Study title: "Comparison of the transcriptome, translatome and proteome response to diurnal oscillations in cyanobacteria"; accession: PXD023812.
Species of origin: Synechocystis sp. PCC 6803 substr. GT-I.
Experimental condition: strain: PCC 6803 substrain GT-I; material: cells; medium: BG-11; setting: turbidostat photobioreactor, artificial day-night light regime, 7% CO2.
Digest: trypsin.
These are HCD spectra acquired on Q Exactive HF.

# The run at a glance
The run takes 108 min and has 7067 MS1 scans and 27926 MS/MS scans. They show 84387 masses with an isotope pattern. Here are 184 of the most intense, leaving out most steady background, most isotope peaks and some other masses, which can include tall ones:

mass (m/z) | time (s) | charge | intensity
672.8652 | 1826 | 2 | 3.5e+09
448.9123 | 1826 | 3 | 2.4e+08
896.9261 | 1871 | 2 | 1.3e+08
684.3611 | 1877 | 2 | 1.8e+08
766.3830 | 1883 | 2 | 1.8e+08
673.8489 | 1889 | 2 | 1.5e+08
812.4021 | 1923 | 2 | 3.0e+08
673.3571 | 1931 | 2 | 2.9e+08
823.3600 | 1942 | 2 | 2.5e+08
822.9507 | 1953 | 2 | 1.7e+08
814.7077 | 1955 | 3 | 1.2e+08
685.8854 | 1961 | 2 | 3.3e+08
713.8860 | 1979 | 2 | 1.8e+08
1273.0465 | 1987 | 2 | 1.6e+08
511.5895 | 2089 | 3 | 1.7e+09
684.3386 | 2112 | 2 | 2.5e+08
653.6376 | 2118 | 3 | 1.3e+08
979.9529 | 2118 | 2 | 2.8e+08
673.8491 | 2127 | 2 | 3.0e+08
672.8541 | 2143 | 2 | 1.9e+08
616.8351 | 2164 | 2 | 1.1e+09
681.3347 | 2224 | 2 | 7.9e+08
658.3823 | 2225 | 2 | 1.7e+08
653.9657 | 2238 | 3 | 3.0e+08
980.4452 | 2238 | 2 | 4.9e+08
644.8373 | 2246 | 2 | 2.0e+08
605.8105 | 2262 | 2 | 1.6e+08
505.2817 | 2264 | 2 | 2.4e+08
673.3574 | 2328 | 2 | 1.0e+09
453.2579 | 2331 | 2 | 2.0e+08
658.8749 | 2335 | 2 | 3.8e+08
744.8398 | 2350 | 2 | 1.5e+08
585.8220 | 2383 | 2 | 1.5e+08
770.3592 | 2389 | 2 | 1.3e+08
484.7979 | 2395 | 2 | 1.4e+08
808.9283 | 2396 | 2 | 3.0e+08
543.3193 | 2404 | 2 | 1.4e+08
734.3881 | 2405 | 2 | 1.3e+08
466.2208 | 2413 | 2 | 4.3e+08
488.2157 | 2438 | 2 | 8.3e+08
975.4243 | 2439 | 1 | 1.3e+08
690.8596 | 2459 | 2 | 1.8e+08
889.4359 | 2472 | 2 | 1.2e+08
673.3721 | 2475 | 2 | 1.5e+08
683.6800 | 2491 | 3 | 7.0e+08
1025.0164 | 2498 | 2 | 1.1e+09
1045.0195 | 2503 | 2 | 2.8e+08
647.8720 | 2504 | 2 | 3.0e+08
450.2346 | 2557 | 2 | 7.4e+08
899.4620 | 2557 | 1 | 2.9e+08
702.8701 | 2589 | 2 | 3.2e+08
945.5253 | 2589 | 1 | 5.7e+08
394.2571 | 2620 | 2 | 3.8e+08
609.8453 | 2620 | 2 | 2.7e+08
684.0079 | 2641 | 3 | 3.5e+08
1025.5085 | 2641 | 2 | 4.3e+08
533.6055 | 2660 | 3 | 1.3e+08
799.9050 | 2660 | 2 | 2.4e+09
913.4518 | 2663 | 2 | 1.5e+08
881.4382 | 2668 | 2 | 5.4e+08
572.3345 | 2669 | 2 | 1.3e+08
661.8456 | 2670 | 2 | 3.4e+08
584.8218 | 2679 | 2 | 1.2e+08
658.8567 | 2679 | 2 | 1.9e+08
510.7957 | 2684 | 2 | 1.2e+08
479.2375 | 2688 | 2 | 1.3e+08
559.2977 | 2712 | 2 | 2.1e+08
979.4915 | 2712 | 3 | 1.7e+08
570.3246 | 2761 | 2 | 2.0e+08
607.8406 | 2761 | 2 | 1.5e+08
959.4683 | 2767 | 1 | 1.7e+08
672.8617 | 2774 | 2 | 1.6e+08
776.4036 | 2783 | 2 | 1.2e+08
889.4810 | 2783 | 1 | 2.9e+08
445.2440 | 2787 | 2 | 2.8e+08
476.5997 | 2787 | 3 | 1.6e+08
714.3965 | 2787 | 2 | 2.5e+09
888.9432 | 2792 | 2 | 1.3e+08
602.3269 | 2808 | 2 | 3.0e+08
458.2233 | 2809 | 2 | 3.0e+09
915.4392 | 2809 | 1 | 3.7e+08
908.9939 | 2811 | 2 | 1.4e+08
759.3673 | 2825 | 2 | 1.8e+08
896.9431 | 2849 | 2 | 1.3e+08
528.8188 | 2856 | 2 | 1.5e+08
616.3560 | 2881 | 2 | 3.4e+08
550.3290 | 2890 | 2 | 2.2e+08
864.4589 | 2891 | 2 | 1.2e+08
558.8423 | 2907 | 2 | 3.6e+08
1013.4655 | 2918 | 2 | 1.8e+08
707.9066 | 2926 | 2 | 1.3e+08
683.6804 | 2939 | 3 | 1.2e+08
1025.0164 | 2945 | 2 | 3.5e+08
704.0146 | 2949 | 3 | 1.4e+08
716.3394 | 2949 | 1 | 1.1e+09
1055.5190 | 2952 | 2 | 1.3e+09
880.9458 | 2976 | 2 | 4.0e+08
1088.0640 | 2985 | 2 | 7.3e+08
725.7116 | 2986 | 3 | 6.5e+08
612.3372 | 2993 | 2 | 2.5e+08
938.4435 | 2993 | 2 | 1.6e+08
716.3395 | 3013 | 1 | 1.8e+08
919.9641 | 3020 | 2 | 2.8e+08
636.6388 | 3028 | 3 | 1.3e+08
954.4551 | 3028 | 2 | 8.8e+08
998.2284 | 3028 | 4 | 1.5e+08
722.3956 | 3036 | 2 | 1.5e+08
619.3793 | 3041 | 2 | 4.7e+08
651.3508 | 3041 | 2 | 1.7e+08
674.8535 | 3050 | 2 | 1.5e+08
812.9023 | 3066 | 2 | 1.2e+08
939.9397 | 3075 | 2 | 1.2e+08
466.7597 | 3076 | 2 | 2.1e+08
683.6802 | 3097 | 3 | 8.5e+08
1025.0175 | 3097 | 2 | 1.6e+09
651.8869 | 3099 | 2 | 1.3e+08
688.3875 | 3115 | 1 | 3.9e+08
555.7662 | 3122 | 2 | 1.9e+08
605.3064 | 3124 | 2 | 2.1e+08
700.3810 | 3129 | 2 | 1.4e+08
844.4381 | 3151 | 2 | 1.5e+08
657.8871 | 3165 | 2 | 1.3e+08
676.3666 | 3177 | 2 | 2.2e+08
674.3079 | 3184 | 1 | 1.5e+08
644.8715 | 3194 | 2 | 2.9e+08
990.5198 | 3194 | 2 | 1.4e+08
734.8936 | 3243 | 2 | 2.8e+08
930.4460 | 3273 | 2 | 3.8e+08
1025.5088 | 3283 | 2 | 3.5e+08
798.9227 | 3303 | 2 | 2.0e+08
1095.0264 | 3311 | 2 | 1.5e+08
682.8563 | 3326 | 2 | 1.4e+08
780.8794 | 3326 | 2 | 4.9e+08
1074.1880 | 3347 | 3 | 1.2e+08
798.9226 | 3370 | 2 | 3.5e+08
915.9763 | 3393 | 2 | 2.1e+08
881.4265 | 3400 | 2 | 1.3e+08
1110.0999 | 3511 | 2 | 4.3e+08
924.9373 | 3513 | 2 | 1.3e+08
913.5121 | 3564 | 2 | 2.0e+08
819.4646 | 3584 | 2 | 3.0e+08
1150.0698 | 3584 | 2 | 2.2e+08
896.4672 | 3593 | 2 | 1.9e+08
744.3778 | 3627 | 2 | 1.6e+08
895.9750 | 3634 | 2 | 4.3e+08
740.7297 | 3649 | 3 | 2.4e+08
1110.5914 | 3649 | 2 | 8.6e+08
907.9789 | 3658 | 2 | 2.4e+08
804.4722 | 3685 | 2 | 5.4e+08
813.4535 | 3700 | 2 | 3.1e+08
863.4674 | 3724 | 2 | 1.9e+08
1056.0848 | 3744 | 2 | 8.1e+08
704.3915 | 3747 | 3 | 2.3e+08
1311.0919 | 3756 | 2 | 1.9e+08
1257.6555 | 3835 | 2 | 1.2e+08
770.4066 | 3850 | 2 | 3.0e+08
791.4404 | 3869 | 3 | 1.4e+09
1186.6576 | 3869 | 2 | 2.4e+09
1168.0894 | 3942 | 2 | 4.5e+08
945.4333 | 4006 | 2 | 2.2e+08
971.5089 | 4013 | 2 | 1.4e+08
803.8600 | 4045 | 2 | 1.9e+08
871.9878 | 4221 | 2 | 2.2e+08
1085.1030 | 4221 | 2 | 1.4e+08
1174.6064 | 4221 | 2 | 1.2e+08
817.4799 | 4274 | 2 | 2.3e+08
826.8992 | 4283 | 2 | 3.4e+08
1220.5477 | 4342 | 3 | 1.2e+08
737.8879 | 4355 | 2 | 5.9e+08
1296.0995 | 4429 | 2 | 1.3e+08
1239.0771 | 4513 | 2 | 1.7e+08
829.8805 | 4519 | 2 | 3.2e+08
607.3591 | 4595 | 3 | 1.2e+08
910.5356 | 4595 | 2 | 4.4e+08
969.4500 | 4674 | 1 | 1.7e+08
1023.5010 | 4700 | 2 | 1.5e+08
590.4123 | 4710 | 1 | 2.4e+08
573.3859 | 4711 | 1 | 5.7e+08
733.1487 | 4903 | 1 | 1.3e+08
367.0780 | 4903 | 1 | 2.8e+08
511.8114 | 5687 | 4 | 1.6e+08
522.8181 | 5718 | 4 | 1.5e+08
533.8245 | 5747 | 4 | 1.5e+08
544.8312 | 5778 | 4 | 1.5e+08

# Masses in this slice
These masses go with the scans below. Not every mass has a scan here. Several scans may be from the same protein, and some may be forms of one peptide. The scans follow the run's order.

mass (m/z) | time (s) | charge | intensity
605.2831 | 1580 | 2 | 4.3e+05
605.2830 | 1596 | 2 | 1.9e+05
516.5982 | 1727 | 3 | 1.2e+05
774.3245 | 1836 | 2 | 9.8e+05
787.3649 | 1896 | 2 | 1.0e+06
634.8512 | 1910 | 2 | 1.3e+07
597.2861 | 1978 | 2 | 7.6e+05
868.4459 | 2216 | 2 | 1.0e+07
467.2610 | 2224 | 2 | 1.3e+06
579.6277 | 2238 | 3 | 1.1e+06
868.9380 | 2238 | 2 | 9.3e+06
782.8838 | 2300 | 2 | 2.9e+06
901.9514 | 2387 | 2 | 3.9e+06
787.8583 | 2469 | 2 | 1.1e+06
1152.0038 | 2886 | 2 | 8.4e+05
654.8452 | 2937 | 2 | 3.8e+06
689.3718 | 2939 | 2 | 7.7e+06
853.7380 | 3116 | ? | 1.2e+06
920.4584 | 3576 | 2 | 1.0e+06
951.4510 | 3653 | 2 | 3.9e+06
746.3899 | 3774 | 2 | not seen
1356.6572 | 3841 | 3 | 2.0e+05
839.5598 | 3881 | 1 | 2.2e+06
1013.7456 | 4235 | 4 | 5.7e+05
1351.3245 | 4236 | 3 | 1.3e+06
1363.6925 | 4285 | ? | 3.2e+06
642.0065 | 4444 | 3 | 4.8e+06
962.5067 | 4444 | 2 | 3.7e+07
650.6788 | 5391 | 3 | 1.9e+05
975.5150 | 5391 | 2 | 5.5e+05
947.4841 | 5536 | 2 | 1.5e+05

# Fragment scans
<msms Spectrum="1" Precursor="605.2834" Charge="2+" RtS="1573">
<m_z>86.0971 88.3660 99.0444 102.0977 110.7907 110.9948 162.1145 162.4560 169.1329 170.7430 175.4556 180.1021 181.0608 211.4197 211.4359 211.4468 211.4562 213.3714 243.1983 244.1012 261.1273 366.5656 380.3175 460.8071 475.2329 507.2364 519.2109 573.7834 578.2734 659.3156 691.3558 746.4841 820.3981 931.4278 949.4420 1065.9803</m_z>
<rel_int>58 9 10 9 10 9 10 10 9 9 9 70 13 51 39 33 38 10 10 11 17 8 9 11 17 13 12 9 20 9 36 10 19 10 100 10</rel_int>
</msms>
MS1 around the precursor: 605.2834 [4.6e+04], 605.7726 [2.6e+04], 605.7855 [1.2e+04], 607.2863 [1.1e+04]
Candidate sequences:
#1 IM[+15.9949]EELAC[+57.0215]TAR - 99%
Source protein: Phosphoenolpyruvate carboxylase (ppc, P74299)
Peak labels:
ion	m/z
y4	507.2364
y5	578.2734
y6	691.3558
y7	820.3981
y8	949.4420
b2	261.1273
b4	519.2109
y8-H2O	931.4278
Imm-L/I	86.0971

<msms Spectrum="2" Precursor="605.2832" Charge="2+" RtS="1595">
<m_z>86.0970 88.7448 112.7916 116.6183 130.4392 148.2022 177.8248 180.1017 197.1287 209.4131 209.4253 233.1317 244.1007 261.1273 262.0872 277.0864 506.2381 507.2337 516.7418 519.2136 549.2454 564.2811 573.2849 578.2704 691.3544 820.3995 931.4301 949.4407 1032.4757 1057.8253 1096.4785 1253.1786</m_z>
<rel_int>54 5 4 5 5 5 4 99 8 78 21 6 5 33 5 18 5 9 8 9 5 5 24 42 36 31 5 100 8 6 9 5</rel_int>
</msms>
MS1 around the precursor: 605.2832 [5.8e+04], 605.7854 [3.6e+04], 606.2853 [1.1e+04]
Same precursor as scan 1 and at about the same time. Recurring here: that scan's b2, b4, y4, y5, y6, y7 and y8.
Candidate sequences:
#1 IM[+15.9949]EELAC[+57.0215]TAR - 99%
Source protein: Phosphoenolpyruvate carboxylase (ppc, P74299)
Peak labels:
ion	m/z
y4	507.2337
y5	578.2704
y6	691.3544
y7	820.3995
y8	949.4407
y9	1096.4785
b2	261.1273
b4	519.2136
y8-H2O	931.4301
y9-CH4SO	1032.4757
b2-CH4SO	197.1287
a2	233.1317
p-CH4SO²⁺	573.2849
int(C[+57.0215]T)	262.0872
int(M[+15.9949]E)	277.0864
Imm-L/I	86.0970

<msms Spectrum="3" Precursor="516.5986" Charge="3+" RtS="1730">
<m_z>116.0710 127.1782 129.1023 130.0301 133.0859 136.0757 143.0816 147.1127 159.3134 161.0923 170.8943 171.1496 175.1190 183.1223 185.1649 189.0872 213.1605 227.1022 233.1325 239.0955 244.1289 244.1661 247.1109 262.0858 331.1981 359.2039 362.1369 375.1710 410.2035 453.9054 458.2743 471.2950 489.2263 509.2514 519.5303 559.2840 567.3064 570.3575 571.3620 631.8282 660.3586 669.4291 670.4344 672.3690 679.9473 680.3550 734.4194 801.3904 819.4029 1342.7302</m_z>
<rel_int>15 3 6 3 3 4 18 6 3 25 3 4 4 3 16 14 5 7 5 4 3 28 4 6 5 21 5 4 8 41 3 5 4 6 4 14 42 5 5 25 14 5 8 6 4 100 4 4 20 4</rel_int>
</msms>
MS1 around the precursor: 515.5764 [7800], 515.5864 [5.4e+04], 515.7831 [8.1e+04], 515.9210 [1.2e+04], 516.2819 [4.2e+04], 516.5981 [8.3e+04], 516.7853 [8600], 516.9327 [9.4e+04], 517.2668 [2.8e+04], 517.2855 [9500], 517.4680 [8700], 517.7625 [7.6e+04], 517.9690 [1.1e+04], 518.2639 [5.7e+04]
Candidate sequences:
#1 STPEGARDYLVPSR - 99%
Source protein: Aspartate--tRNA(Asp/Asn) ligase (aspS, P73851)
Peak labels:
ion	m/z
y1	175.1190
y3	359.2039
y4	458.2743
y5	571.3620
y6	734.4194
y10²⁺	567.3064
y11²⁺	631.8282
y12²⁺	680.3550
y12³⁺	453.9054
b2	189.0872
a2	161.0923
int(LV-CO)	185.1649
int(LV)	213.1605
int(PE)	227.1022
Imm-Y	136.0757
Apparently also in the isolation window: VDM[+15.9949]VVGAVPK (2+, m/z 515.78): y1 147.1127, y2 244.1661, b3 362.1369, y5 471.2950, y6 570.3575, y7 669.4291

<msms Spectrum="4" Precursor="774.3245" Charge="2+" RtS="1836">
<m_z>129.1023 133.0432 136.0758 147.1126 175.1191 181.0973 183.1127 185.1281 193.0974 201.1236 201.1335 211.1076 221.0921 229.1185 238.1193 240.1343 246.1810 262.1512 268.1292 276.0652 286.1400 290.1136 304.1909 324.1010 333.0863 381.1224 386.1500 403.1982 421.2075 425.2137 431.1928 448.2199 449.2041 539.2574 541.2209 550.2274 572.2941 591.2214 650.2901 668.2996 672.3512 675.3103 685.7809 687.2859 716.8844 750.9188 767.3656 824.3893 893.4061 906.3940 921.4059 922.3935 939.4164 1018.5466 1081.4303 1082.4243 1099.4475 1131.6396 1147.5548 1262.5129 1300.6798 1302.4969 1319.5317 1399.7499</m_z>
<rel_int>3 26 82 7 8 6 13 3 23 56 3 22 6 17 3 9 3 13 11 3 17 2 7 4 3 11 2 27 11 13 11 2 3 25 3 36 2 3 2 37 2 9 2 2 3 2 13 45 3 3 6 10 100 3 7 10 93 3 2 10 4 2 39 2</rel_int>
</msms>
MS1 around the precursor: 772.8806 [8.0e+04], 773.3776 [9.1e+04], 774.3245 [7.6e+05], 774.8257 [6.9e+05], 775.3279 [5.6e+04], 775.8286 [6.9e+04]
Candidate sequences:
#1 EVGYC[+57.0215]N[+0.9840]GVENYSR - 99%
Source protein: UvrABC system protein B (uvrB, Q55170)
Peak labels:
ion	m/z
y1	175.1191
y2	262.1512
y3	425.2137
y4	539.2574
y5	668.2996
y6	767.3656
y7	824.3893
y8	939.4164
y9	1099.4475
y9²⁺	550.2274
y10	1262.5129
y11	1319.5317
b2	229.1185
b3	286.1400
b4	449.2041
y5-H2O	650.2901
y8-H2O	921.4059
y8-NH3	922.3935
y9-H2O	1081.4303
y9-NH3	1082.4243
y9-H2O²⁺	541.2209
y11-NH3	1302.4969
b2-H2O	211.1076
b3-H2O	268.1292
b4-H2O	431.1928
b5-H2O	591.2214
a2	201.1236
a4	421.2075
int(GY-CO)	193.0974
int(GY)	221.0921
int(C[+57.0215]N[+0.9840])	276.0652
int(YC[+57.0215])	324.1010
int(C[+57.0215]N[+0.9840]G)	333.0863
int(GYC[+57.0215])	381.1224
Imm-C(cam)	133.0432
Imm-Y	136.0758

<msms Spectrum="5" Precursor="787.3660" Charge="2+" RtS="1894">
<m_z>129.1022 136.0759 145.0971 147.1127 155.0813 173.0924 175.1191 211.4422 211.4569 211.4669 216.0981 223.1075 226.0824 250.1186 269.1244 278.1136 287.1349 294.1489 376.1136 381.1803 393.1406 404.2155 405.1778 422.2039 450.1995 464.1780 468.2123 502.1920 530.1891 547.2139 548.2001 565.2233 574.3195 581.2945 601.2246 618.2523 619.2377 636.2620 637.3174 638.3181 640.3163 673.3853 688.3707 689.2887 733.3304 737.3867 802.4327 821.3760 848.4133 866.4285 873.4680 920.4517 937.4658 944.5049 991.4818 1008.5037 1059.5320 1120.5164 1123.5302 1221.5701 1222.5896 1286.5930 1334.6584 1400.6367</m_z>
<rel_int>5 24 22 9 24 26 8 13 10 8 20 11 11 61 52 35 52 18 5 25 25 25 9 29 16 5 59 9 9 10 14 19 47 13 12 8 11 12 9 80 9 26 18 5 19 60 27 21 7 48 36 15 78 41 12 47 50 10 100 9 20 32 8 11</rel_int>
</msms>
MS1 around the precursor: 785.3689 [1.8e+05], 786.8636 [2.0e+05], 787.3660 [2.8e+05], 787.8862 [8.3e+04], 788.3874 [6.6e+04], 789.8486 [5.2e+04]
Candidate sequences: no confident match

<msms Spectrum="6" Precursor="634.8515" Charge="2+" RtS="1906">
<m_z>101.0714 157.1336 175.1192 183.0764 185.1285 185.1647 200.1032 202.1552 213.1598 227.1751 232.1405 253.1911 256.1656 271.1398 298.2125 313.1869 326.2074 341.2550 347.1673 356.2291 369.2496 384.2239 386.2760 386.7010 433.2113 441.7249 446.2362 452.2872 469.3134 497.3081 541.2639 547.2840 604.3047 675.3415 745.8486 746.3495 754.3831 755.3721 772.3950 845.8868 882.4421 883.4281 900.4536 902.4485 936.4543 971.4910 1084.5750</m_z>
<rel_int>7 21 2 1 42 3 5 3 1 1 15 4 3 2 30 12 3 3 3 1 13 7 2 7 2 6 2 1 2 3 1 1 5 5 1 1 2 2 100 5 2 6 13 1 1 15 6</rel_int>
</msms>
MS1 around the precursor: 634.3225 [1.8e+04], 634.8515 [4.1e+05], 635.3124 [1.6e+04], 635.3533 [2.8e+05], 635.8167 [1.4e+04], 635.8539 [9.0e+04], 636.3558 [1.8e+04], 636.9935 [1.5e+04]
Candidate sequences:
#1 AILAQPAGTVDGR - 99%
Source protein: Phosphoenolpyruvate carboxylase (ppc, P74299)
Peak labels:
ion	m/z
y1	175.1192
y2	232.1405
y3	347.1673
y4	446.2362
y5	547.2840
y6	604.3047
y7	675.3415
y8	772.3950
y8²⁺	386.7010
y9	900.4536
y10	971.4910
y11	1084.5750
b2	185.1285
b3	298.2125
b4	369.2496
b5	497.3081
y8-H2O	754.3831
y8-NH3	755.3721
y9-H2O	882.4421
y9-NH3	883.4281
y9-H2O²⁺	441.7249
a2	157.1336
a4	341.2550
a5	469.3134
int(AQ)	200.1032
int(IL)	227.1751
int(LAQ)	313.1869
int(PAGTVD)	541.2639
Imm-Q	101.0714

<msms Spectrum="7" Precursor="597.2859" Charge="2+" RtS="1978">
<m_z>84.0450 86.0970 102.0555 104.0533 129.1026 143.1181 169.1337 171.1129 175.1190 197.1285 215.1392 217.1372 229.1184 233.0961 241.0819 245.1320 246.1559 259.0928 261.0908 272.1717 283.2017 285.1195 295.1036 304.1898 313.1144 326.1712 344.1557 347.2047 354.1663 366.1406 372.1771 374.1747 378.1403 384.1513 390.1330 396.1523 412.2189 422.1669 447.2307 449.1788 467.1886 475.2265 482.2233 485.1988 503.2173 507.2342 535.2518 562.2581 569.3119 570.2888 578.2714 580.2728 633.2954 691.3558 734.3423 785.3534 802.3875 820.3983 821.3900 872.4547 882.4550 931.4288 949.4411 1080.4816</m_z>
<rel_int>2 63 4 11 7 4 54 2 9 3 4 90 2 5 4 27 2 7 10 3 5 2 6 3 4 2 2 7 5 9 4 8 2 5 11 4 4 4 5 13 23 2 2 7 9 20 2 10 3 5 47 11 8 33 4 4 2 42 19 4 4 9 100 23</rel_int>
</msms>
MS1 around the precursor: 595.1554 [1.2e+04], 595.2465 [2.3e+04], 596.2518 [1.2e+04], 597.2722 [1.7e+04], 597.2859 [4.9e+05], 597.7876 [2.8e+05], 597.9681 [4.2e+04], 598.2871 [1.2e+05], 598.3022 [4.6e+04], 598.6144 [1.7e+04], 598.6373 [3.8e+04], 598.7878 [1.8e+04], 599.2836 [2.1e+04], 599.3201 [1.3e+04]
Relative to scan 2, the neutral mass is about 15.99 Da lighter. The peaks in common include scan 2's y4, y5, y6, y7 and y8. Shifted by that mass: scan 2's b2 to 245.1320, b4 to 503.2173, y9 to 1080.4816.
Candidate sequences:
#1 IMEELAC[+57.0215]TAR - 99%
Source protein: Phosphoenolpyruvate carboxylase (ppc, P74299)
Peak labels:
ion	m/z
y1	175.1190
y2	246.1559
y3	347.2047
y4	507.2342
y5	578.2714
y6	691.3558
y7	820.3983
y8	949.4411
y8²⁺	475.2265
y9	1080.4816
b2	245.1320
b3	374.1747
b4	503.2173
y7-H2O	802.3875
y8-H2O	931.4288
a2	217.1372
int(ME-CO)	233.0961
int(EE-H2O)	241.0819
int(EE)	259.0928
int(ME)	261.0908
int(EEL-H2O)	354.1663
int(EEL)	372.1771
int(MEE)	390.1330
Imm-E-H2O	84.0450
Imm-L/I	86.0970
Imm-E	102.0555
Imm-M	104.0533

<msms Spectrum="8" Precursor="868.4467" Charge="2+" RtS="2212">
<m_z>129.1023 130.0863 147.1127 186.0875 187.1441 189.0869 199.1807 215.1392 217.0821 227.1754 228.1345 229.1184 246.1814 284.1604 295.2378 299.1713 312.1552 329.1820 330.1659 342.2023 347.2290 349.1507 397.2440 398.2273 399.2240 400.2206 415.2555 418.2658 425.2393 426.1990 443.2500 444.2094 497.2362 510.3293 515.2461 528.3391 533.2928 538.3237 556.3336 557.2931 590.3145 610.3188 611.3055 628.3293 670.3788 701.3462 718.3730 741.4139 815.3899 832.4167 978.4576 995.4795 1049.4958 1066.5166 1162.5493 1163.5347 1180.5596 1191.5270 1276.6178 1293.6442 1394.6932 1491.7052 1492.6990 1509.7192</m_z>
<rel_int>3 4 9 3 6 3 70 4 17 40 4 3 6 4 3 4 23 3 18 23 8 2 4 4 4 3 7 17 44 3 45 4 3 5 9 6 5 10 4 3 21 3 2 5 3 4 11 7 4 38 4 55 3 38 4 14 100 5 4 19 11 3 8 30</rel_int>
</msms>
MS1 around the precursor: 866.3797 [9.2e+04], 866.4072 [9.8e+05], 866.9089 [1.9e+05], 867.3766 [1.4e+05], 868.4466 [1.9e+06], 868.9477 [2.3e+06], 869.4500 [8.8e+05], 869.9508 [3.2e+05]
Candidate sequences:
#1 IIDTINAYNQGDATVK - 99%
Source protein: Sll1784 protein (sll1784, P73601)
Peak labels:
ion	m/z
y1	147.1127
y2	246.1814
y3	347.2290
y4	418.2658
y5	533.2928
y6	590.3145
y7	718.3730
y8	832.4167
y9	995.4795
y10	1066.5166
y11	1180.5596
y12	1293.6442
y13	1394.6932
y14	1509.7192
b2	227.1754
b3	342.2023
b4	443.2500
b5	556.3336
b6	670.3788
b7	741.4139
y1-H2O	129.1023
y1-NH3	130.0863
y7-NH3	701.3462
y8-NH3	815.3899
y9-NH3	978.4576
y10-NH3	1049.4958
y11-H2O	1162.5493
y11-NH3	1163.5347
y12-NH3	1276.6178
y14-H2O	1491.7052
y14-NH3	1492.6990
b4-H2O	425.2393
b5-H2O	538.3237
a2	199.1807
a4	415.2555
a5	528.3391
int(NA)	186.0875
int(TI-CO)	187.1441
int(DT-CO)	189.0869
int(TI)	215.1392
int(DT)	217.0821
int(IN)	228.1345
int(ID)	229.1184
int(INA)	299.1713
int(IDT-H2O)	312.1552
int(TIN)	329.1820
int(IDT)	330.1659
int(NAY)	349.1507
int(TINA)	400.2206
int(DTIN)	444.2094

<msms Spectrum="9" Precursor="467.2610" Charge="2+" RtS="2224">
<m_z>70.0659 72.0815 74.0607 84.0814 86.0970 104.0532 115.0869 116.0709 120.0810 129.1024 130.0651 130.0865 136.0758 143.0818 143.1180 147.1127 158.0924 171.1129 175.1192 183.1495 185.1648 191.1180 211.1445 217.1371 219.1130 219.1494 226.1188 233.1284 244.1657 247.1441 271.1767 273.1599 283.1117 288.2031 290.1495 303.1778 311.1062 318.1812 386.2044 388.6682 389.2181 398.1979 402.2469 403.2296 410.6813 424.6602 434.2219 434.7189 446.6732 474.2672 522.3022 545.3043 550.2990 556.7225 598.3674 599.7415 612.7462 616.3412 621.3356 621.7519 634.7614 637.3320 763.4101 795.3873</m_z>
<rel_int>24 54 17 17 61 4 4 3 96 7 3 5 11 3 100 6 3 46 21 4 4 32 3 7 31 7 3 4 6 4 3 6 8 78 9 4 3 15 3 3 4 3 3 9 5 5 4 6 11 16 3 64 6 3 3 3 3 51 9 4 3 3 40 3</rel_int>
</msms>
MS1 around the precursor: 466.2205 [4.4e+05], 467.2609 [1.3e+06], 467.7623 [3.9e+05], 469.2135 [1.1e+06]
Candidate sequences:
#1 AVFAAADLR - 99%
Source protein: Sll0301 protein (sll0301, Q55531)
Peak labels:
ion	m/z
y1	175.1192
y2	288.2031
y3	403.2296
y4	474.2672
y5	545.3043
y6	616.3412
y7	763.4101
b2	171.1129
b3	318.1812
b4	389.2181
y1-NH3	158.0924
y2-NH3	271.1767
y3-NH3	386.2044
a2	143.1180
int(AA-CO)	115.0869
int(AA)	143.0818
int(FA-CO)	191.1180
int(FA)	219.1130
int(VF-CO)	219.1494
int(VF)	247.1441
int(FAA)	290.1495
Imm-V	72.0815
Imm-L/I	86.0970
Imm-F	120.0810

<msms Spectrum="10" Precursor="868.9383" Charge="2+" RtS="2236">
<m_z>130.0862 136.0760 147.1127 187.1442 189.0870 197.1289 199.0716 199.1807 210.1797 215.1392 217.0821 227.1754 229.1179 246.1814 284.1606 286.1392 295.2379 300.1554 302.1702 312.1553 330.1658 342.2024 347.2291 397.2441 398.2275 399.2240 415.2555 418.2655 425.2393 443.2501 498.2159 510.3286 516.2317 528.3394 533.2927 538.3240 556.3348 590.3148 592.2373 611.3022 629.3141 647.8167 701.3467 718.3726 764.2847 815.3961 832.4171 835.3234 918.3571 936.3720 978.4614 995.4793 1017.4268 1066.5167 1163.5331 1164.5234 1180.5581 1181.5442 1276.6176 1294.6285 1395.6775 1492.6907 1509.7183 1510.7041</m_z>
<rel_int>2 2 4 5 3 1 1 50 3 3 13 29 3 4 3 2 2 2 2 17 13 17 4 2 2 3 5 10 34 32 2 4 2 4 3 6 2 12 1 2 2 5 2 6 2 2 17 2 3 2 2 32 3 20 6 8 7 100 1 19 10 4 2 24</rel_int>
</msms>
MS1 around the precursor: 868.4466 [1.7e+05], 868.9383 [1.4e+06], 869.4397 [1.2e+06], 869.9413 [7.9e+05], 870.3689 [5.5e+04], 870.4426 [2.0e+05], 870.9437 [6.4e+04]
Relative to scan 8, this peptide measures about 0.98 Da heavier. The peaks in common include scan 8's y3, y4, y5, y6, y7, y8, y9 and y10. Shifted by that mass: that scan's y11 to 1181.5442, y12 to 1294.6285, y13 to 1395.6775, y14 to 1510.7041.
Candidate sequences:
#1 IIDTIN[+0.9840]AYNQGDATVK - 99%
Source protein: Sll1784 protein (sll1784, P73601)
Peak labels:
ion	m/z
y1	147.1127
y2	246.1814
y3	347.2291
y4	418.2655
y5	533.2927
y6	590.3148
y7	718.3726
y8	832.4171
y9	995.4793
y10	1066.5167
y11	1181.5442
y12	1294.6285
y12²⁺	647.8167
y13	1395.6775
y14	1510.7041
b2	227.1754
b3	342.2024
b4	443.2501
b5	556.3348
y1-NH3	130.0862
y7-NH3	701.3467
y8-NH3	815.3961
y9-NH3	978.4614
y11-H2O	1163.5331
y11-NH3	1164.5234
y12-H2O	1276.6176
y14-H2O	1492.6907
b4-H2O	425.2393
b5-H2O	538.3240
a2	199.1807
a4	415.2555
a5	528.3394
int(TI-CO)	187.1442
int(DT-CO)	189.0870
int(TI-H2O)	197.1289
int(DT-H2O)	199.0716
int(TI)	215.1392
int(DT)	217.0821
int(ID)	229.1179
int(IN[+0.9840]A)	300.1554
int(IDT-H2O)	312.1553
int(IDT)	330.1658
Imm-Y	136.0760

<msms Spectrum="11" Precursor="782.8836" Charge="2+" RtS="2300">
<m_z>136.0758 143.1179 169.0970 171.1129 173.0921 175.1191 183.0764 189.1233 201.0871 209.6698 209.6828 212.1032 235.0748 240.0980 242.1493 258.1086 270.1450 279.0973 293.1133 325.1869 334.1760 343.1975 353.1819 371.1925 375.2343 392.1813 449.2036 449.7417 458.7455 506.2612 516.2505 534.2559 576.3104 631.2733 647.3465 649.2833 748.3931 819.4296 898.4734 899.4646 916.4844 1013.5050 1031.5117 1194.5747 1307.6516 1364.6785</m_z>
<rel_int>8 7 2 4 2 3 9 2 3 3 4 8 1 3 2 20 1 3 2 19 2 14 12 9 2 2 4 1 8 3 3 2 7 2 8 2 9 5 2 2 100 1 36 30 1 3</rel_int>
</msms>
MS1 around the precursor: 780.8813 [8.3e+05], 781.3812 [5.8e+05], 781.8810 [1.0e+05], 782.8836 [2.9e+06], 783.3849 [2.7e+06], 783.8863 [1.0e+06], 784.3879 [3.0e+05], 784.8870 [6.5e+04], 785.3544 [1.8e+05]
Candidate sequences:
#1 EAGLYDPATASNSLR - 99%
Source protein: Phosphoenolpyruvate carboxylase (ppc, P74299)
Peak labels:
ion	m/z
y1	175.1191
y3	375.2343
y5	576.3104
y6	647.3465
y7	748.3931
y8	819.4296
y9	916.4844
y9²⁺	458.7455
y10	1031.5117
y11	1194.5747
y12	1307.6516
y13	1364.6785
b2	201.0871
b3	258.1086
b4	371.1925
b5	534.2559
b6	649.2833
y9-H2O	898.4734
y9-NH3	899.4646
y9-H2O²⁺	449.7417
y10-H2O	1013.5050
b2-H2O	183.0764
b3-H2O	240.0980
b4-H2O	353.1819
b6-H2O	631.2733
a2	173.0921
a4	343.1975
a5	506.2612
int(GL-CO)	143.1179
int(PA)	169.0970
int(GL)	171.1129
int(AGL)	242.1493
int(PAT)	270.1450
int(YD)	279.0973
int(GLY)	334.1760
int(LYD)	392.1813
int(GLYD)	449.2036
Imm-Y	136.0758

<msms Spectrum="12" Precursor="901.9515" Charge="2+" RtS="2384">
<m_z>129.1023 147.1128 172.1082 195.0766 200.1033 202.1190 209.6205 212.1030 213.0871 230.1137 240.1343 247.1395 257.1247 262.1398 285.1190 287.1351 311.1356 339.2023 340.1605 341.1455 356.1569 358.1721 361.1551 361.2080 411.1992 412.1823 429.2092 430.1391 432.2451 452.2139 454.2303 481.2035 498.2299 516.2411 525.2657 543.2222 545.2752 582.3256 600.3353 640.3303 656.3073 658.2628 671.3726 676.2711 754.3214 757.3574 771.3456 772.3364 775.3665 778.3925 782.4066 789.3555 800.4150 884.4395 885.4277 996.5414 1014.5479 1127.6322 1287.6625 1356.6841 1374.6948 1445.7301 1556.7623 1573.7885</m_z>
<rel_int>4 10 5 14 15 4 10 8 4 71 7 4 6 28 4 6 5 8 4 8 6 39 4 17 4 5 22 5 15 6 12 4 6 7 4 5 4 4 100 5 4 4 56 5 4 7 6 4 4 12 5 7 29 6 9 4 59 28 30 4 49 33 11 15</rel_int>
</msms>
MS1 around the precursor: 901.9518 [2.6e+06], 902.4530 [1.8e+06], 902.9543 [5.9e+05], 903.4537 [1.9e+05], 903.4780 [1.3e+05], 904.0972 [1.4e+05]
Candidate sequences:
#1 TQQASC[+57.0215]LLTEAPAAVDK - 99%
Source protein: Aspartate--tRNA(Asp/Asn) ligase (aspS, P73851)
Peak labels:
ion	m/z
y1	147.1128
y2	262.1398
y3	361.2080
y4	432.2451
y6	600.3353
y7	671.3726
y8	800.4150
y10	1014.5479
y11	1127.6322
y12	1287.6625
y13	1374.6948
y14	1445.7301
y15	1573.7885
b2	230.1137
b3	358.1721
b4	429.2092
b5	516.2411
b6	676.2711
b7	789.3555
y1-H2O	129.1023
y6-H2O	582.3256
y8-H2O	782.4066
y10-H2O	996.5414
y13-H2O	1356.6841
y15-NH3	1556.7623
y15-H2O²⁺	778.3925
b2-H2O	212.1030
b2-NH3	213.0871
b3-H2O	340.1605
b3-NH3	341.1455
b4-H2O	411.1992
b4-NH3	412.1823
b5-H2O	498.2299
b6-H2O	658.2628
b7-H2O	771.3456
b7-NH3	772.3364
a2	202.1190
int(QA-CO)	172.1082
int(QA)	200.1033
int(APA)	240.1343
int(QQ)	257.1247
int(QAS)	287.1351
int(PAAV)	339.2023
int(SC[+57.0215]L)	361.1551
int(PAAVD)	454.2303

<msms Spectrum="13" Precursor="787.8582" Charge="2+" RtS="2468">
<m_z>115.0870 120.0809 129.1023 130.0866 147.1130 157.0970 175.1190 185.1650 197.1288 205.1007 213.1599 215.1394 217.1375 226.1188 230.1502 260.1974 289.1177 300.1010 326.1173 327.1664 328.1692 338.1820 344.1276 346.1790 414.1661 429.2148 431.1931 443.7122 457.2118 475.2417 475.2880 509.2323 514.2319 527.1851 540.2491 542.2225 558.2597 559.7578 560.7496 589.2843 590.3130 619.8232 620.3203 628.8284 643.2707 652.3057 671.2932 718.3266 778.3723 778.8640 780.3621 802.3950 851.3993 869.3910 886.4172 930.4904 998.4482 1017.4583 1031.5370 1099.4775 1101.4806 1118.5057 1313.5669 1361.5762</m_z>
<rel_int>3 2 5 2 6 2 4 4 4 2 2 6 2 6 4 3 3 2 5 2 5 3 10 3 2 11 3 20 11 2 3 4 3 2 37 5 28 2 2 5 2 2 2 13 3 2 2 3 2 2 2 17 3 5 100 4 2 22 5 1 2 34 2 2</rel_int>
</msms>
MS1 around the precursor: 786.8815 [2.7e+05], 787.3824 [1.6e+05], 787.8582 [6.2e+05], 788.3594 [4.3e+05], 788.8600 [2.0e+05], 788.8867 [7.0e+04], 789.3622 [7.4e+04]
Candidate sequences:
#1 [-17.0265]-QTMITMPAENHYR - 99%
Source protein: Phosphoenolpyruvate carboxylase (ppc, P74299)
Peak labels:
ion	m/z
y1	175.1190
y2	338.1820
y3	475.2417
y4	589.2843
y5	718.3266
y7	886.4172
y7²⁺	443.7122
y8	1017.4583
y8²⁺	509.2323
y9	1118.5057
y9²⁺	559.7578
b3	344.1276
b4	457.2118
b5	558.2597
y7-NH3	869.3910
y9-NH3	1101.4806
b3-H2O	326.1173
b5-H2O	540.2491
b6-H2O	671.2932
a4	429.2148
int(IT-H2O)	197.1288
int(IT)	215.1394
int(TMI-H2O)	328.1692
int(TMI)	346.1790

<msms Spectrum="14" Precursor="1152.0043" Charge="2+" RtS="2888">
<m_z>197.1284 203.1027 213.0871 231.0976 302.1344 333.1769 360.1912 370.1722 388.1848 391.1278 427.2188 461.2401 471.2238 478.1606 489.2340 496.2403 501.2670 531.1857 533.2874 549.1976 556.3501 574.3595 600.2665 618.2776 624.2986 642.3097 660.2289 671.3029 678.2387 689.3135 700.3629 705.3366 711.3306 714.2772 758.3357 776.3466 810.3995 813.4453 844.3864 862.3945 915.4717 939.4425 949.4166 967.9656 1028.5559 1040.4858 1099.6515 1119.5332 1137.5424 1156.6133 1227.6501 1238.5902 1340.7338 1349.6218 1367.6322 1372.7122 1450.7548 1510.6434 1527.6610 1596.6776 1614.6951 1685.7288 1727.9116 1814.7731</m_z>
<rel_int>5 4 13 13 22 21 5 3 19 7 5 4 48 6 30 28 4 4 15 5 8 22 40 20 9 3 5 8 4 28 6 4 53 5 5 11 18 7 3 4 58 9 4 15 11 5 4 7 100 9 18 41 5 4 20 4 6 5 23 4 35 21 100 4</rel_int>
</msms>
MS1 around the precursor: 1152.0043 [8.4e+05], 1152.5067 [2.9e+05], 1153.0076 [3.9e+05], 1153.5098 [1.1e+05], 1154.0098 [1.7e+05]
Candidate sequences:
#1 [-17.0265]-QYLTEASC[+57.0215]ETPTEVSQYGEK - 99%
Source protein: Sll1455 protein (sll1455, P73447)
Peak labels:
ion	m/z
y3	333.1769
y4	496.2403
y5	624.2986
y6	711.3306
y7	810.3995
y8	939.4425
y9	1040.4858
y10	1137.5424
y11	1238.5902
y12	1367.6322
y13	1527.6610
y14	1614.6951
y15	1685.7288
y16	1814.7731
b3	388.1848
b4	489.2340
b5	618.2776
b6	689.3135
b7	776.3466
y10-H2O	1119.5332
y12-H2O	1349.6218
y13-NH3	1510.6434
y14-H2O	1596.6776
y17-H2O²⁺	949.4166
b3-H2O	370.1722
b4-H2O	471.2238
b5-H2O	600.2665
b6-H2O	671.3029
b7-H2O	758.3357
a3	360.1912
a4	461.2401
int(TE-CO)	203.1027
int(TE-H2O)	213.0871
int(TE)	231.0976
int(TEA)	302.1344
int(C[+57.0215]ET)	391.1278
int(PTEV)	427.2188
int(SC[+57.0215]ET)	478.1606
int(PTEVSQ)	642.3097

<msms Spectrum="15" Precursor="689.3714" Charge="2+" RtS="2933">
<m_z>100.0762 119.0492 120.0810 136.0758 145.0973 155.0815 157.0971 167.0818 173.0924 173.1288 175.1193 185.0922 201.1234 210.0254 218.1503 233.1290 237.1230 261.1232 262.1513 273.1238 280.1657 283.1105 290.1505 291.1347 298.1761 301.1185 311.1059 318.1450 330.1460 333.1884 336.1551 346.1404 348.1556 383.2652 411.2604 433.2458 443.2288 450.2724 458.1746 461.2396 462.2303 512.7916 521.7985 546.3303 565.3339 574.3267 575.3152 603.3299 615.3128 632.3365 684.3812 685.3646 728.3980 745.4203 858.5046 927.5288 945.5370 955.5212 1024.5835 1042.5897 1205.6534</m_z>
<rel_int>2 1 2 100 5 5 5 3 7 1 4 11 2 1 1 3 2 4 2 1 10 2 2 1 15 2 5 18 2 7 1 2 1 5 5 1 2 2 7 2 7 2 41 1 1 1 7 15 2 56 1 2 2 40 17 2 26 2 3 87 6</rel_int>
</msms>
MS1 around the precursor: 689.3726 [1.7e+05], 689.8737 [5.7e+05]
Candidate sequences:
#1 ATYPSLLGLEASR - 99%
Source protein: dimethylallyltranstransferase (crtE, P72683)
Peak labels:
ion	m/z
y1	175.1193
y2	262.1513
y3	333.1884
y4	462.2303
y5	575.3152
y6	632.3365
y7	745.4203
y8	858.5046
y9	945.5370
y10	1042.5897
y10²⁺	521.7985
y11	1205.6534
y11²⁺	603.3299
b2	173.0924
b3	336.1551
y9-H2O	927.5288
y10-H2O	1024.5835
y10-H2O²⁺	512.7916
b2-H2O	155.0815
b3-H2O	318.1450
b6-H2O	615.3128
b7-H2O	728.3980
a2	145.0973
int(PS-CO)	157.0971
int(PS-H2O)	167.0818
int(SL-CO)	173.1288
int(PS)	185.0922
int(SL)	201.1234
int(YP-CO)	233.1290
int(YP)	261.1232
int(PSL-H2O)	280.1657
int(PSL)	298.1761
int(YPS-H2O)	330.1460
int(YPS)	348.1556
int(PSLL)	411.2604
int(YPSL)	461.2396
Imm-Y	136.0758

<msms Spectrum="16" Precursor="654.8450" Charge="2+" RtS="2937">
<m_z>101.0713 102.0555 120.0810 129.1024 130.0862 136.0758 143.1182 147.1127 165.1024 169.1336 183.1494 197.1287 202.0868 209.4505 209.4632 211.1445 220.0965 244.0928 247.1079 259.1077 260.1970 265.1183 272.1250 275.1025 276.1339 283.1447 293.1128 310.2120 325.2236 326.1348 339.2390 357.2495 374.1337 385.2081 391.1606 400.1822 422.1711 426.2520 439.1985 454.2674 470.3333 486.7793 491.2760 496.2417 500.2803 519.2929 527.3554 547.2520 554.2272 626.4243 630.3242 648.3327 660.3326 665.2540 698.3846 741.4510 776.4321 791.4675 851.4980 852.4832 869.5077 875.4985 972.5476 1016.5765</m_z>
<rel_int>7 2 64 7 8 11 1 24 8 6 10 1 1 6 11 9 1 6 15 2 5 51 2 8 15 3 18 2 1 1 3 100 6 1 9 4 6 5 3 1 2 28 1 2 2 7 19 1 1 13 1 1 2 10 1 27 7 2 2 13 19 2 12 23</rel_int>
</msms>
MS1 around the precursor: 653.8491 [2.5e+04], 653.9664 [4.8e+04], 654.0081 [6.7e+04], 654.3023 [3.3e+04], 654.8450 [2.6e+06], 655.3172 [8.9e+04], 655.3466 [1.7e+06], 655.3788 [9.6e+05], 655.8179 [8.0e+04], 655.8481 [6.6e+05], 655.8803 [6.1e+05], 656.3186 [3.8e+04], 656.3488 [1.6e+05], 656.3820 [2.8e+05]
Candidate sequences:
#1 EYFQDVGIPIK - 99%
Source protein: Sll1784 protein (sll1784, P73601)
Peak labels:
ion	m/z
y1	147.1127
y2	260.1970
y3	357.2495
y4	470.3333
y5	527.3554
y6	626.4243
y7	741.4510
y8	869.5077
y9	1016.5765
b2	293.1128
y1-H2O	129.1024
y1-NH3	130.0862
y3-H2O	339.2390
y8-H2O	851.4980
y8-NH3	852.4832
y8-H2O²⁺	426.2520
y9-NH3²⁺	500.2803
b2-H2O	275.1025
b3-H2O	422.1711
b5-H2O	665.2540
a1	102.0555
a2	265.1183
int(IP-CO)	183.1494
int(IP)	211.1445
int(QD)	244.0928
int(DVG)	272.1250
int(FQ)	276.1339
int(DVGI)	385.2081
int(FQD)	391.1606
int(QDVG)	400.1822
int(YFQ)	439.1985
int(YFQD)	554.2272
Imm-Q	101.0713
Imm-F	120.0810
Imm-Y	136.0758

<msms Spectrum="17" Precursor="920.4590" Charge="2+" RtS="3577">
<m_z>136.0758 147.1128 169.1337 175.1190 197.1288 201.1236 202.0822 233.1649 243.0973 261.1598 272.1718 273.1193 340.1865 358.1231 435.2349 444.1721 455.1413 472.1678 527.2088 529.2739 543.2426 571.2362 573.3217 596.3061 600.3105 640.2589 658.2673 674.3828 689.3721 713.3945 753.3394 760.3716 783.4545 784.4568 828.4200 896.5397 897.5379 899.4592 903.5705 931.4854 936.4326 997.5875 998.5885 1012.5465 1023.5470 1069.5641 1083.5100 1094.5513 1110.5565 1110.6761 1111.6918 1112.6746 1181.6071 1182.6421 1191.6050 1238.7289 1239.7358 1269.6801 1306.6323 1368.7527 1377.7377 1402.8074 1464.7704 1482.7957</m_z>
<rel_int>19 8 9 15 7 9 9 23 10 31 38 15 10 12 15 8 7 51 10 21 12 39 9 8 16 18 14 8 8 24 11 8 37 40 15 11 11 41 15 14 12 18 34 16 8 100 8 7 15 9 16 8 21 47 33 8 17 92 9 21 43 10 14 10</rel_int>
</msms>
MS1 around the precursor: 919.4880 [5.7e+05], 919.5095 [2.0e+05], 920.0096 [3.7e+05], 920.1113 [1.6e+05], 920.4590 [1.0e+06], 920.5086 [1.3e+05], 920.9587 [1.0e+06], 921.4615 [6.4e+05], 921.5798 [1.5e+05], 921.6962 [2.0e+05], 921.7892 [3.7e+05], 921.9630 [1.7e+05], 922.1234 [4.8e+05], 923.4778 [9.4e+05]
Candidate sequences: unassigned

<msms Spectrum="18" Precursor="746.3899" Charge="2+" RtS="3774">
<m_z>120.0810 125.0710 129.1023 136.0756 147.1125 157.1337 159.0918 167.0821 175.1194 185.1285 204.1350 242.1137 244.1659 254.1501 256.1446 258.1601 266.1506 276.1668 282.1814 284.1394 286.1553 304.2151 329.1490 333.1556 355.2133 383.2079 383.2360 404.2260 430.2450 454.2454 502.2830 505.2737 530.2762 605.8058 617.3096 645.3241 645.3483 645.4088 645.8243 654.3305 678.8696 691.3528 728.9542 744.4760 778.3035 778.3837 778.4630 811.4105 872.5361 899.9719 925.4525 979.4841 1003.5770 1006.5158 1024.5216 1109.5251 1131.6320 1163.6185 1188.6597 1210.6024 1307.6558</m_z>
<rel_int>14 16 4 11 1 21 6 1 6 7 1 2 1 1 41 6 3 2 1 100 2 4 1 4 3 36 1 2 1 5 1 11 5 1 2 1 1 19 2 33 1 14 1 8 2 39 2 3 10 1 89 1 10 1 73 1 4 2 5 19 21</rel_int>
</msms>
Candidate sequences:
#1 AIPWVFSWTQTR - 99%
Source protein: Phosphoenolpyruvate carboxylase (ppc, P74299)
Peak labels:
ion	m/z
y1	175.1194
y2	276.1668
y3	404.2260
y4	505.2737
y5	691.3528
y6	778.3837
y7	925.4525
y8	1024.5216
y9	1210.6024
y9²⁺	605.8058
y10	1307.6558
y10²⁺	654.3305
b2	185.1285
b3	282.1814
y8-H2O	1006.5158
y10-H2O²⁺	645.3241
a2	157.1337
int(PW-CO)	256.1446
int(WV-CO)	258.1601
int(PW)	284.1394
int(WV)	286.1553
int(PWV)	383.2079
int(PWVF)	530.2762
int(PWVFS)	617.3096
Imm-F	120.0810
Imm-W	159.0918
y10-H2O²⁺ isotope	645.8243
Apparently also in the isolation window: GVFGQMQVPFLIR (2+, m/z 746.41): y5 645.4088, y6 744.4760, y7 872.5361, y8 1003.5770, y9 1131.6320, y10 1188.6597

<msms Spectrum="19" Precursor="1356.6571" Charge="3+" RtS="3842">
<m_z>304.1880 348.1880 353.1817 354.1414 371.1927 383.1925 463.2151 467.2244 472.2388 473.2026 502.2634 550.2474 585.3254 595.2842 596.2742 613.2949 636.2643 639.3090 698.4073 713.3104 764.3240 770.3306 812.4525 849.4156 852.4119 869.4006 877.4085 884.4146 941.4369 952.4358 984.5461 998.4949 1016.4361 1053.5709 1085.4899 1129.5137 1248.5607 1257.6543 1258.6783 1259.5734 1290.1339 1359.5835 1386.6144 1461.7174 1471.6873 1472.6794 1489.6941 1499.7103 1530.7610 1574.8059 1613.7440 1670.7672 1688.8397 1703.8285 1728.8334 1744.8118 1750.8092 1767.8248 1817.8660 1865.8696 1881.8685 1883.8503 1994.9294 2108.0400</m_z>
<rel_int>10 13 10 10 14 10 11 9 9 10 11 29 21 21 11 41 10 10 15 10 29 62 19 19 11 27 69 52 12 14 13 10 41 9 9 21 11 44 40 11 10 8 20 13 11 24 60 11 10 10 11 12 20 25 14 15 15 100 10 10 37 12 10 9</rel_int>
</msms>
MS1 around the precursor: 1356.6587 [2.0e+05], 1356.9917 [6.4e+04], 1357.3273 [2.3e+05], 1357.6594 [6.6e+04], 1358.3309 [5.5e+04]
Candidate sequences:
#1 ELQNQPPDYYQIPTTTALLNPGNLQEIM[+15.9949]VGYSDSNK - 99%
Source protein: Phosphoenolpyruvate carboxylase (ppc, P74299)
Peak labels:
ion	m/z
y3	348.1880
y4	463.2151
y5	550.2474
y6	713.3104
y7	770.3306
y8	869.4006
y9	1016.4361
y10	1129.5137
y12	1386.6144
y13	1499.7103
y14	1613.7440
y15	1670.7672
y16	1767.8248
y16²⁺	884.4146
y17	1881.8685
y17²⁺	941.4369
y19	2108.0400
y24²⁺	1290.1339
b3	371.1927
b5	613.2949
b9	1085.4899
b10	1248.5607
b12	1489.6941
y9-CH4SO	952.4358
y16-CH4SO	1703.8285
y16-NH3	1750.8092
y16-CH4SO²⁺	852.4119
y17-CH4SO	1817.8660
b3-H2O	353.1817
b4-H2O	467.2244
b5-H2O	595.2842
b11-NH3	1359.5835
b12-H2O	1471.6873
b12-NH3	1472.6794
int(PTTTA)	472.2388
int(PPDY)	473.2026
int(YQIP)	502.2634
int(PTTTAL)	585.3254
int(PPDYY)	636.2643
int(PGNLQE)	639.3090
int(PPDYYQ)	764.3240

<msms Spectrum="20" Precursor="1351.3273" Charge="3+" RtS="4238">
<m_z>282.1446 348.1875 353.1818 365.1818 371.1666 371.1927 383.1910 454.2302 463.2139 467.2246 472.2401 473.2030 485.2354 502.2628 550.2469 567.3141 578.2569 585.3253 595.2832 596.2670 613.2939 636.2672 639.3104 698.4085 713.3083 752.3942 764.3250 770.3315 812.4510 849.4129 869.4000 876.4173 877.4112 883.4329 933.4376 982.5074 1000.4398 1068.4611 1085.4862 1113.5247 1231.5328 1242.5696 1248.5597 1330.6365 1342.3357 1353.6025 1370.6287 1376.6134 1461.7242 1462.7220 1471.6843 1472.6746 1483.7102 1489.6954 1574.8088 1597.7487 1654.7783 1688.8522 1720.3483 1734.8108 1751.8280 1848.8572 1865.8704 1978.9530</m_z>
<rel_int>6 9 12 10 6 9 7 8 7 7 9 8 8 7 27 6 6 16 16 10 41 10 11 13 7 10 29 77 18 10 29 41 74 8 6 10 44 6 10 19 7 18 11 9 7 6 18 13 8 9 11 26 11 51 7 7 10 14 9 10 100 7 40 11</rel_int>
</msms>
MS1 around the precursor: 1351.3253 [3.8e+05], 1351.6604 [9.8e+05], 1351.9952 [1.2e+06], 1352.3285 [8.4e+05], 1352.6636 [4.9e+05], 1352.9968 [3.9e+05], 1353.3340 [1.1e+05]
Compared with scan 19, this peptide measures about 15.99 Da lighter. Shared peaks include scan 19's b10, b12, y3, y4, y5, y6, y7 and y8. Moved by the same mass: scan 19's y9 to 1000.4398, y10 to 1113.5247, y12 to 1370.6287, y13 to 1483.7102, y14 to 1597.7487.
Candidate sequences:
#1 ELQNQPPDYYQIPTTTALLNPGNLQEIMVGYSDSNK - 99%
Source protein: Phosphoenolpyruvate carboxylase (ppc, P74299)
Peak labels:
ion	m/z
y3	348.1875
y4	463.2139
y5	550.2469
y6	713.3083
y7	770.3315
y8	869.4000
y9	1000.4398
y10	1113.5247
y11	1242.5696
y12	1370.6287
y13	1483.7102
y14	1597.7487
y15	1654.7783
y16	1751.8280
y16²⁺	876.4173
y17	1865.8704
y17²⁺	933.4376
y18	1978.9530
y31²⁺	1720.3483
b3	371.1927
b4	485.2354
b5	613.2939
b9	1085.4862
b10	1248.5597
b11	1376.6134
b12	1489.6954
y12-NH3	1353.6025
y16-NH3	1734.8108
y17-NH3	1848.8572
b3-H2O	353.1818
b4-H2O	467.2246
b5-H2O	595.2832
b5-NH3	596.2670
b9-NH3	1068.4611
b10-NH3	1231.5328
b12-H2O	1471.6843
b12-NH3	1472.6746
int(QNQ)	371.1666
int(PTTTA)	472.2401
int(PPDY)	473.2030
int(YQIP)	502.2628
int(PTTTAL)	585.3253
int(PPDYY)	636.2672
int(PGNLQE)	639.3104
int(PPDYYQ)	764.3250

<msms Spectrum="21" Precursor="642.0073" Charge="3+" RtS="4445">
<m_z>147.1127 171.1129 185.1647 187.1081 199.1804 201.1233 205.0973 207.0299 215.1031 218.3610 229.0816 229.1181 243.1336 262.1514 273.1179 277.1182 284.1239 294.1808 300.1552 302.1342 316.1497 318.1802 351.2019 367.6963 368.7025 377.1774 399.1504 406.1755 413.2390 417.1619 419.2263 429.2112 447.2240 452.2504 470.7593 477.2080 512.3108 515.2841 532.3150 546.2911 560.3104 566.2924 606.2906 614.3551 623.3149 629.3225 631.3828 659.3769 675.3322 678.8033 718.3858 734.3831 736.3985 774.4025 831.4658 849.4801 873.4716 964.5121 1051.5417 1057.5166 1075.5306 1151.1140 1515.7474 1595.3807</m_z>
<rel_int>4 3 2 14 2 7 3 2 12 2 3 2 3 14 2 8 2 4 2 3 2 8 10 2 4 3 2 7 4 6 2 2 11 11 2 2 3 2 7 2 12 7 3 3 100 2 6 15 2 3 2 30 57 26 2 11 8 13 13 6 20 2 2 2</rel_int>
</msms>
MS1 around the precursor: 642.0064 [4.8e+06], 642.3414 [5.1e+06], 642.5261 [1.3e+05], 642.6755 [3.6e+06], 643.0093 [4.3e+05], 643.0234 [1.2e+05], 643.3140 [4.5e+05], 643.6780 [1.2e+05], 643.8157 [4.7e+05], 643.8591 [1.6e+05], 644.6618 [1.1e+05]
Candidate sequences:
#1 FGLELVDVSDLLGNTGFK - 99%
Source protein: Aspartate--tRNA(Asp/Asn) ligase (aspS, P73851)
Peak labels:
ion	m/z
y1	147.1127
y2	294.1808
y3	351.2019
y4	452.2504
y5	566.2924
y6	623.3149
y7	736.3985
y7²⁺	368.7025
y8	849.4801
y9	964.5121
y10	1051.5417
b2	205.0973
b3	318.1802
b4	447.2240
b5	560.3104
b6	659.3769
b7	774.4025
b8	873.4716
b10	1075.5306
y6-NH3	606.2906
y7-H2O	718.3858
y8-H2O	831.4658
b4-H2O	429.2112
b10-H2O	1057.5166
a4	419.2263
a5	532.3150
a6	631.3828
int(GL)	171.1129
int(VS)	187.1081
int(DL-CO)	201.1233
int(VD)	215.1031
int(DL)	229.1181
int(LE)	243.1336
int(GNT)	273.1179
int(DVS-H2O)	284.1239
int(GLE)	300.1552
int(DVS)	302.1342
int(SDL)	316.1497
int(GLEL)	413.2390
int(DVSD)	417.1619

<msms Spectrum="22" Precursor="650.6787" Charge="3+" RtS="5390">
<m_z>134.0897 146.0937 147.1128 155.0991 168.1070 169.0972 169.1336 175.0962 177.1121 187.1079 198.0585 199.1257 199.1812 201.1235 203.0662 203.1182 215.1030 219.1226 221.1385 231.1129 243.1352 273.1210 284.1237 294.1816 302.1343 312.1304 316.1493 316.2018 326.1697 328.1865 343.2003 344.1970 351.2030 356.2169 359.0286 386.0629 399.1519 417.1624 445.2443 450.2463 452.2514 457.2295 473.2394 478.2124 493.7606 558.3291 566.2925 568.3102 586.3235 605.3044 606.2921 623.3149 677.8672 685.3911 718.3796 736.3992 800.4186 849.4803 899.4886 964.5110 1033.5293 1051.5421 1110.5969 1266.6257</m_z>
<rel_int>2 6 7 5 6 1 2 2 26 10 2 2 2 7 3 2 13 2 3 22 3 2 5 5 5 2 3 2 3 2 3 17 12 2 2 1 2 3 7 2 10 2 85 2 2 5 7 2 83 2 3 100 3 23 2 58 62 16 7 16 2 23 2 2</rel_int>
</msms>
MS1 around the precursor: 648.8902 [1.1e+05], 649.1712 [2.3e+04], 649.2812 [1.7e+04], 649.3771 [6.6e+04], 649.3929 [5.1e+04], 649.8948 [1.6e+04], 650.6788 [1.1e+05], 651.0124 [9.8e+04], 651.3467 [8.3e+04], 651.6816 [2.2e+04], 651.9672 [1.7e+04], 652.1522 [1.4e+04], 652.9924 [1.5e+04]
Against scan 21, the neutral mass is about 26.01 Da heavier. Shared peaks include that scan's y3, y4, y5, y6, y7, y8, y9 and y10. Shifted by that mass: scan 21's b2 to 231.1129, b3 to 344.1970, b4 to 473.2394, b5 to 586.3235, b6 to 685.3911.
Candidate sequences:
#1 [+26.0157]-FGLELVDVSDLLGNTGFK - 90%
Source protein: Aspartate--tRNA(Asp/Asn) ligase (aspS, P73851)
Peak labels:
ion	m/z
y1	147.1128
y2	294.1816
y3	351.2030
y4	452.2514
y5	566.2925
y6	623.3149
y7	736.3992
y8	849.4803
y9	964.5110
y10	1051.5421
b2	231.1129
b3	344.1970
b4	473.2394
b5	586.3235
b6	685.3911
b7	800.4186
b8	899.4886
y6-H2O	605.3044
y6-NH3	606.2921
y10-H2O	1033.5293
b5-H2O	568.3102
a2	203.1182
a3	316.2018
a4	445.2443
a5	558.3291
int(VS-H2O)	169.0972
int(VS)	187.1079
int(SD)	203.0662
int(VD)	215.1030
int(LE)	243.1352
int(GNT)	273.1210
int(DVS-H2O)	284.1237
int(DVS)	302.1343
int(SDL)	316.1493
int(LVD)	328.1865
int(LEL)	356.2169
int(DVSD)	417.1624
int(ELVD)	457.2295

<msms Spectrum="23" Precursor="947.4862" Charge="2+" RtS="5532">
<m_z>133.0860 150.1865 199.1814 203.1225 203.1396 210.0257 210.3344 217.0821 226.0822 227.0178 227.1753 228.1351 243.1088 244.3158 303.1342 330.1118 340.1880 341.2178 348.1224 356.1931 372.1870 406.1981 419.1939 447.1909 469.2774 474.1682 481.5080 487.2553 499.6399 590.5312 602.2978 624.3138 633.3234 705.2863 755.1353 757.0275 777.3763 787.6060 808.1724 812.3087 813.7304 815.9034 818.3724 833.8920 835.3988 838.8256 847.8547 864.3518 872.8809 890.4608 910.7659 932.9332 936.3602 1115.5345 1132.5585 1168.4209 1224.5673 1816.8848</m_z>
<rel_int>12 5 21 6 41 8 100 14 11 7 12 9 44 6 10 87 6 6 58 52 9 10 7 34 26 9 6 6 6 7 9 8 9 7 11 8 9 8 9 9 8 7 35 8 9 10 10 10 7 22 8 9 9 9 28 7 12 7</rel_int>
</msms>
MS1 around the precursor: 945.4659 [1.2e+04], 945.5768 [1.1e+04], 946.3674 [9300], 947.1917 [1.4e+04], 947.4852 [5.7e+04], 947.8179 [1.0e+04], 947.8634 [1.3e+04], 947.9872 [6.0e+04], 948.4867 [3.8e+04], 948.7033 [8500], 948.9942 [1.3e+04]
Candidate sequences: none found

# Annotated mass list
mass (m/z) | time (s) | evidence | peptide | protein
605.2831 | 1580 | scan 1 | IM[+15.9949]EELAC[+57.0215]TAR | ppc
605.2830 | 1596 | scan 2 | IM[+15.9949]EELAC[+57.0215]TAR | ppc
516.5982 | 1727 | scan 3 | STPEGARDYLVPSR | aspS
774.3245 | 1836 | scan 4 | EVGYC[+57.0215]N[+0.9840]GVENYSR | uvrB
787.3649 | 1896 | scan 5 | unassigned | -
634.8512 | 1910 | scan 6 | AILAQPAGTVDGR | ppc
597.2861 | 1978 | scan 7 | IMEELAC[+57.0215]TAR | ppc
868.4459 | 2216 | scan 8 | IIDTINAYNQGDATVK | Sll1784 protein (P73601)
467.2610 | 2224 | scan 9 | AVFAAADLR | Sll0301 protein (Q55531)
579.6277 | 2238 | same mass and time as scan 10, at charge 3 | IIDTIN[+0.9840]AYNQGDATVK | Sll1784 protein (P73601)
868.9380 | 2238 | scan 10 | IIDTIN[+0.9840]AYNQGDATVK | Sll1784 protein (P73601)
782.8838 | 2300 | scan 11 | EAGLYDPATASNSLR | ppc
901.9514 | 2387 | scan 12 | TQQASC[+57.0215]LLTEAPAAVDK | aspS
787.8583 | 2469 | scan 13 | [-17.0265]-QTMITMPAENHYR | ppc
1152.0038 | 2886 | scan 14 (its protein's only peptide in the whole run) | [-17.0265]-QYLTEASC[+57.0215]ETPTEVSQYGEK | Sll1455 protein (P73447) (rests on one peptide)
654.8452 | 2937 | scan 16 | EYFQDVGIPIK | Sll1784 protein (P73601)
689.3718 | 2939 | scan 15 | ATYPSLLGLEASR | crtE
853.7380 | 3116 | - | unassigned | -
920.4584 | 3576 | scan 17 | unassigned | -
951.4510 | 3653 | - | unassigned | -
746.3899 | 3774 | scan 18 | AIPWVFSWTQTR | ppc
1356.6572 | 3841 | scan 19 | ELQNQPPDYYQIPTTTALLNPGNLQEIM[+15.9949]VGYSDSNK | ppc
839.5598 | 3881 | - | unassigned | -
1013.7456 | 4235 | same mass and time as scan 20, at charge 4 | ELQNQPPDYYQIPTTTALLNPGNLQEIMVGYSDSNK | ppc
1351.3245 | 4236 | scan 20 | ELQNQPPDYYQIPTTTALLNPGNLQEIMVGYSDSNK | ppc
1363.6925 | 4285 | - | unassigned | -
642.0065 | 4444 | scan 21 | FGLELVDVSDLLGNTGFK | aspS
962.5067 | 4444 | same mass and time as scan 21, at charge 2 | FGLELVDVSDLLGNTGFK | aspS
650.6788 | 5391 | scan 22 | [+26.0157]-FGLELVDVSDLLGNTGFK | aspS
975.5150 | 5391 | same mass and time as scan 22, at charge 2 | [+26.0157]-FGLELVDVSDLLGNTGFK | aspS
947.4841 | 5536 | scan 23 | unassigned | -

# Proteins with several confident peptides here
- Scans 1, 2, 6, 7, 11, 13, 18, 19 and 20: 6 peptides of Phosphoenolpyruvate carboxylase (ppc, P74299). These scans cover residues 431-443, 591-605, 645-680, 729-741, 791-800 and 850-861 of its 1034 residues.
- Scans 3, 12, 21 and 22: 3 peptides of Aspartate--tRNA(Asp/Asn) ligase (aspS, P73851). These scans cover residues 175-188, 296-313 and 563-579 of its 599 residues.
- Scans 8, 10 and 16: 2 peptides of Sll1784 protein (sll1784, P73601). These scans cover residues 182-192 and 250-265 of its 267 residues.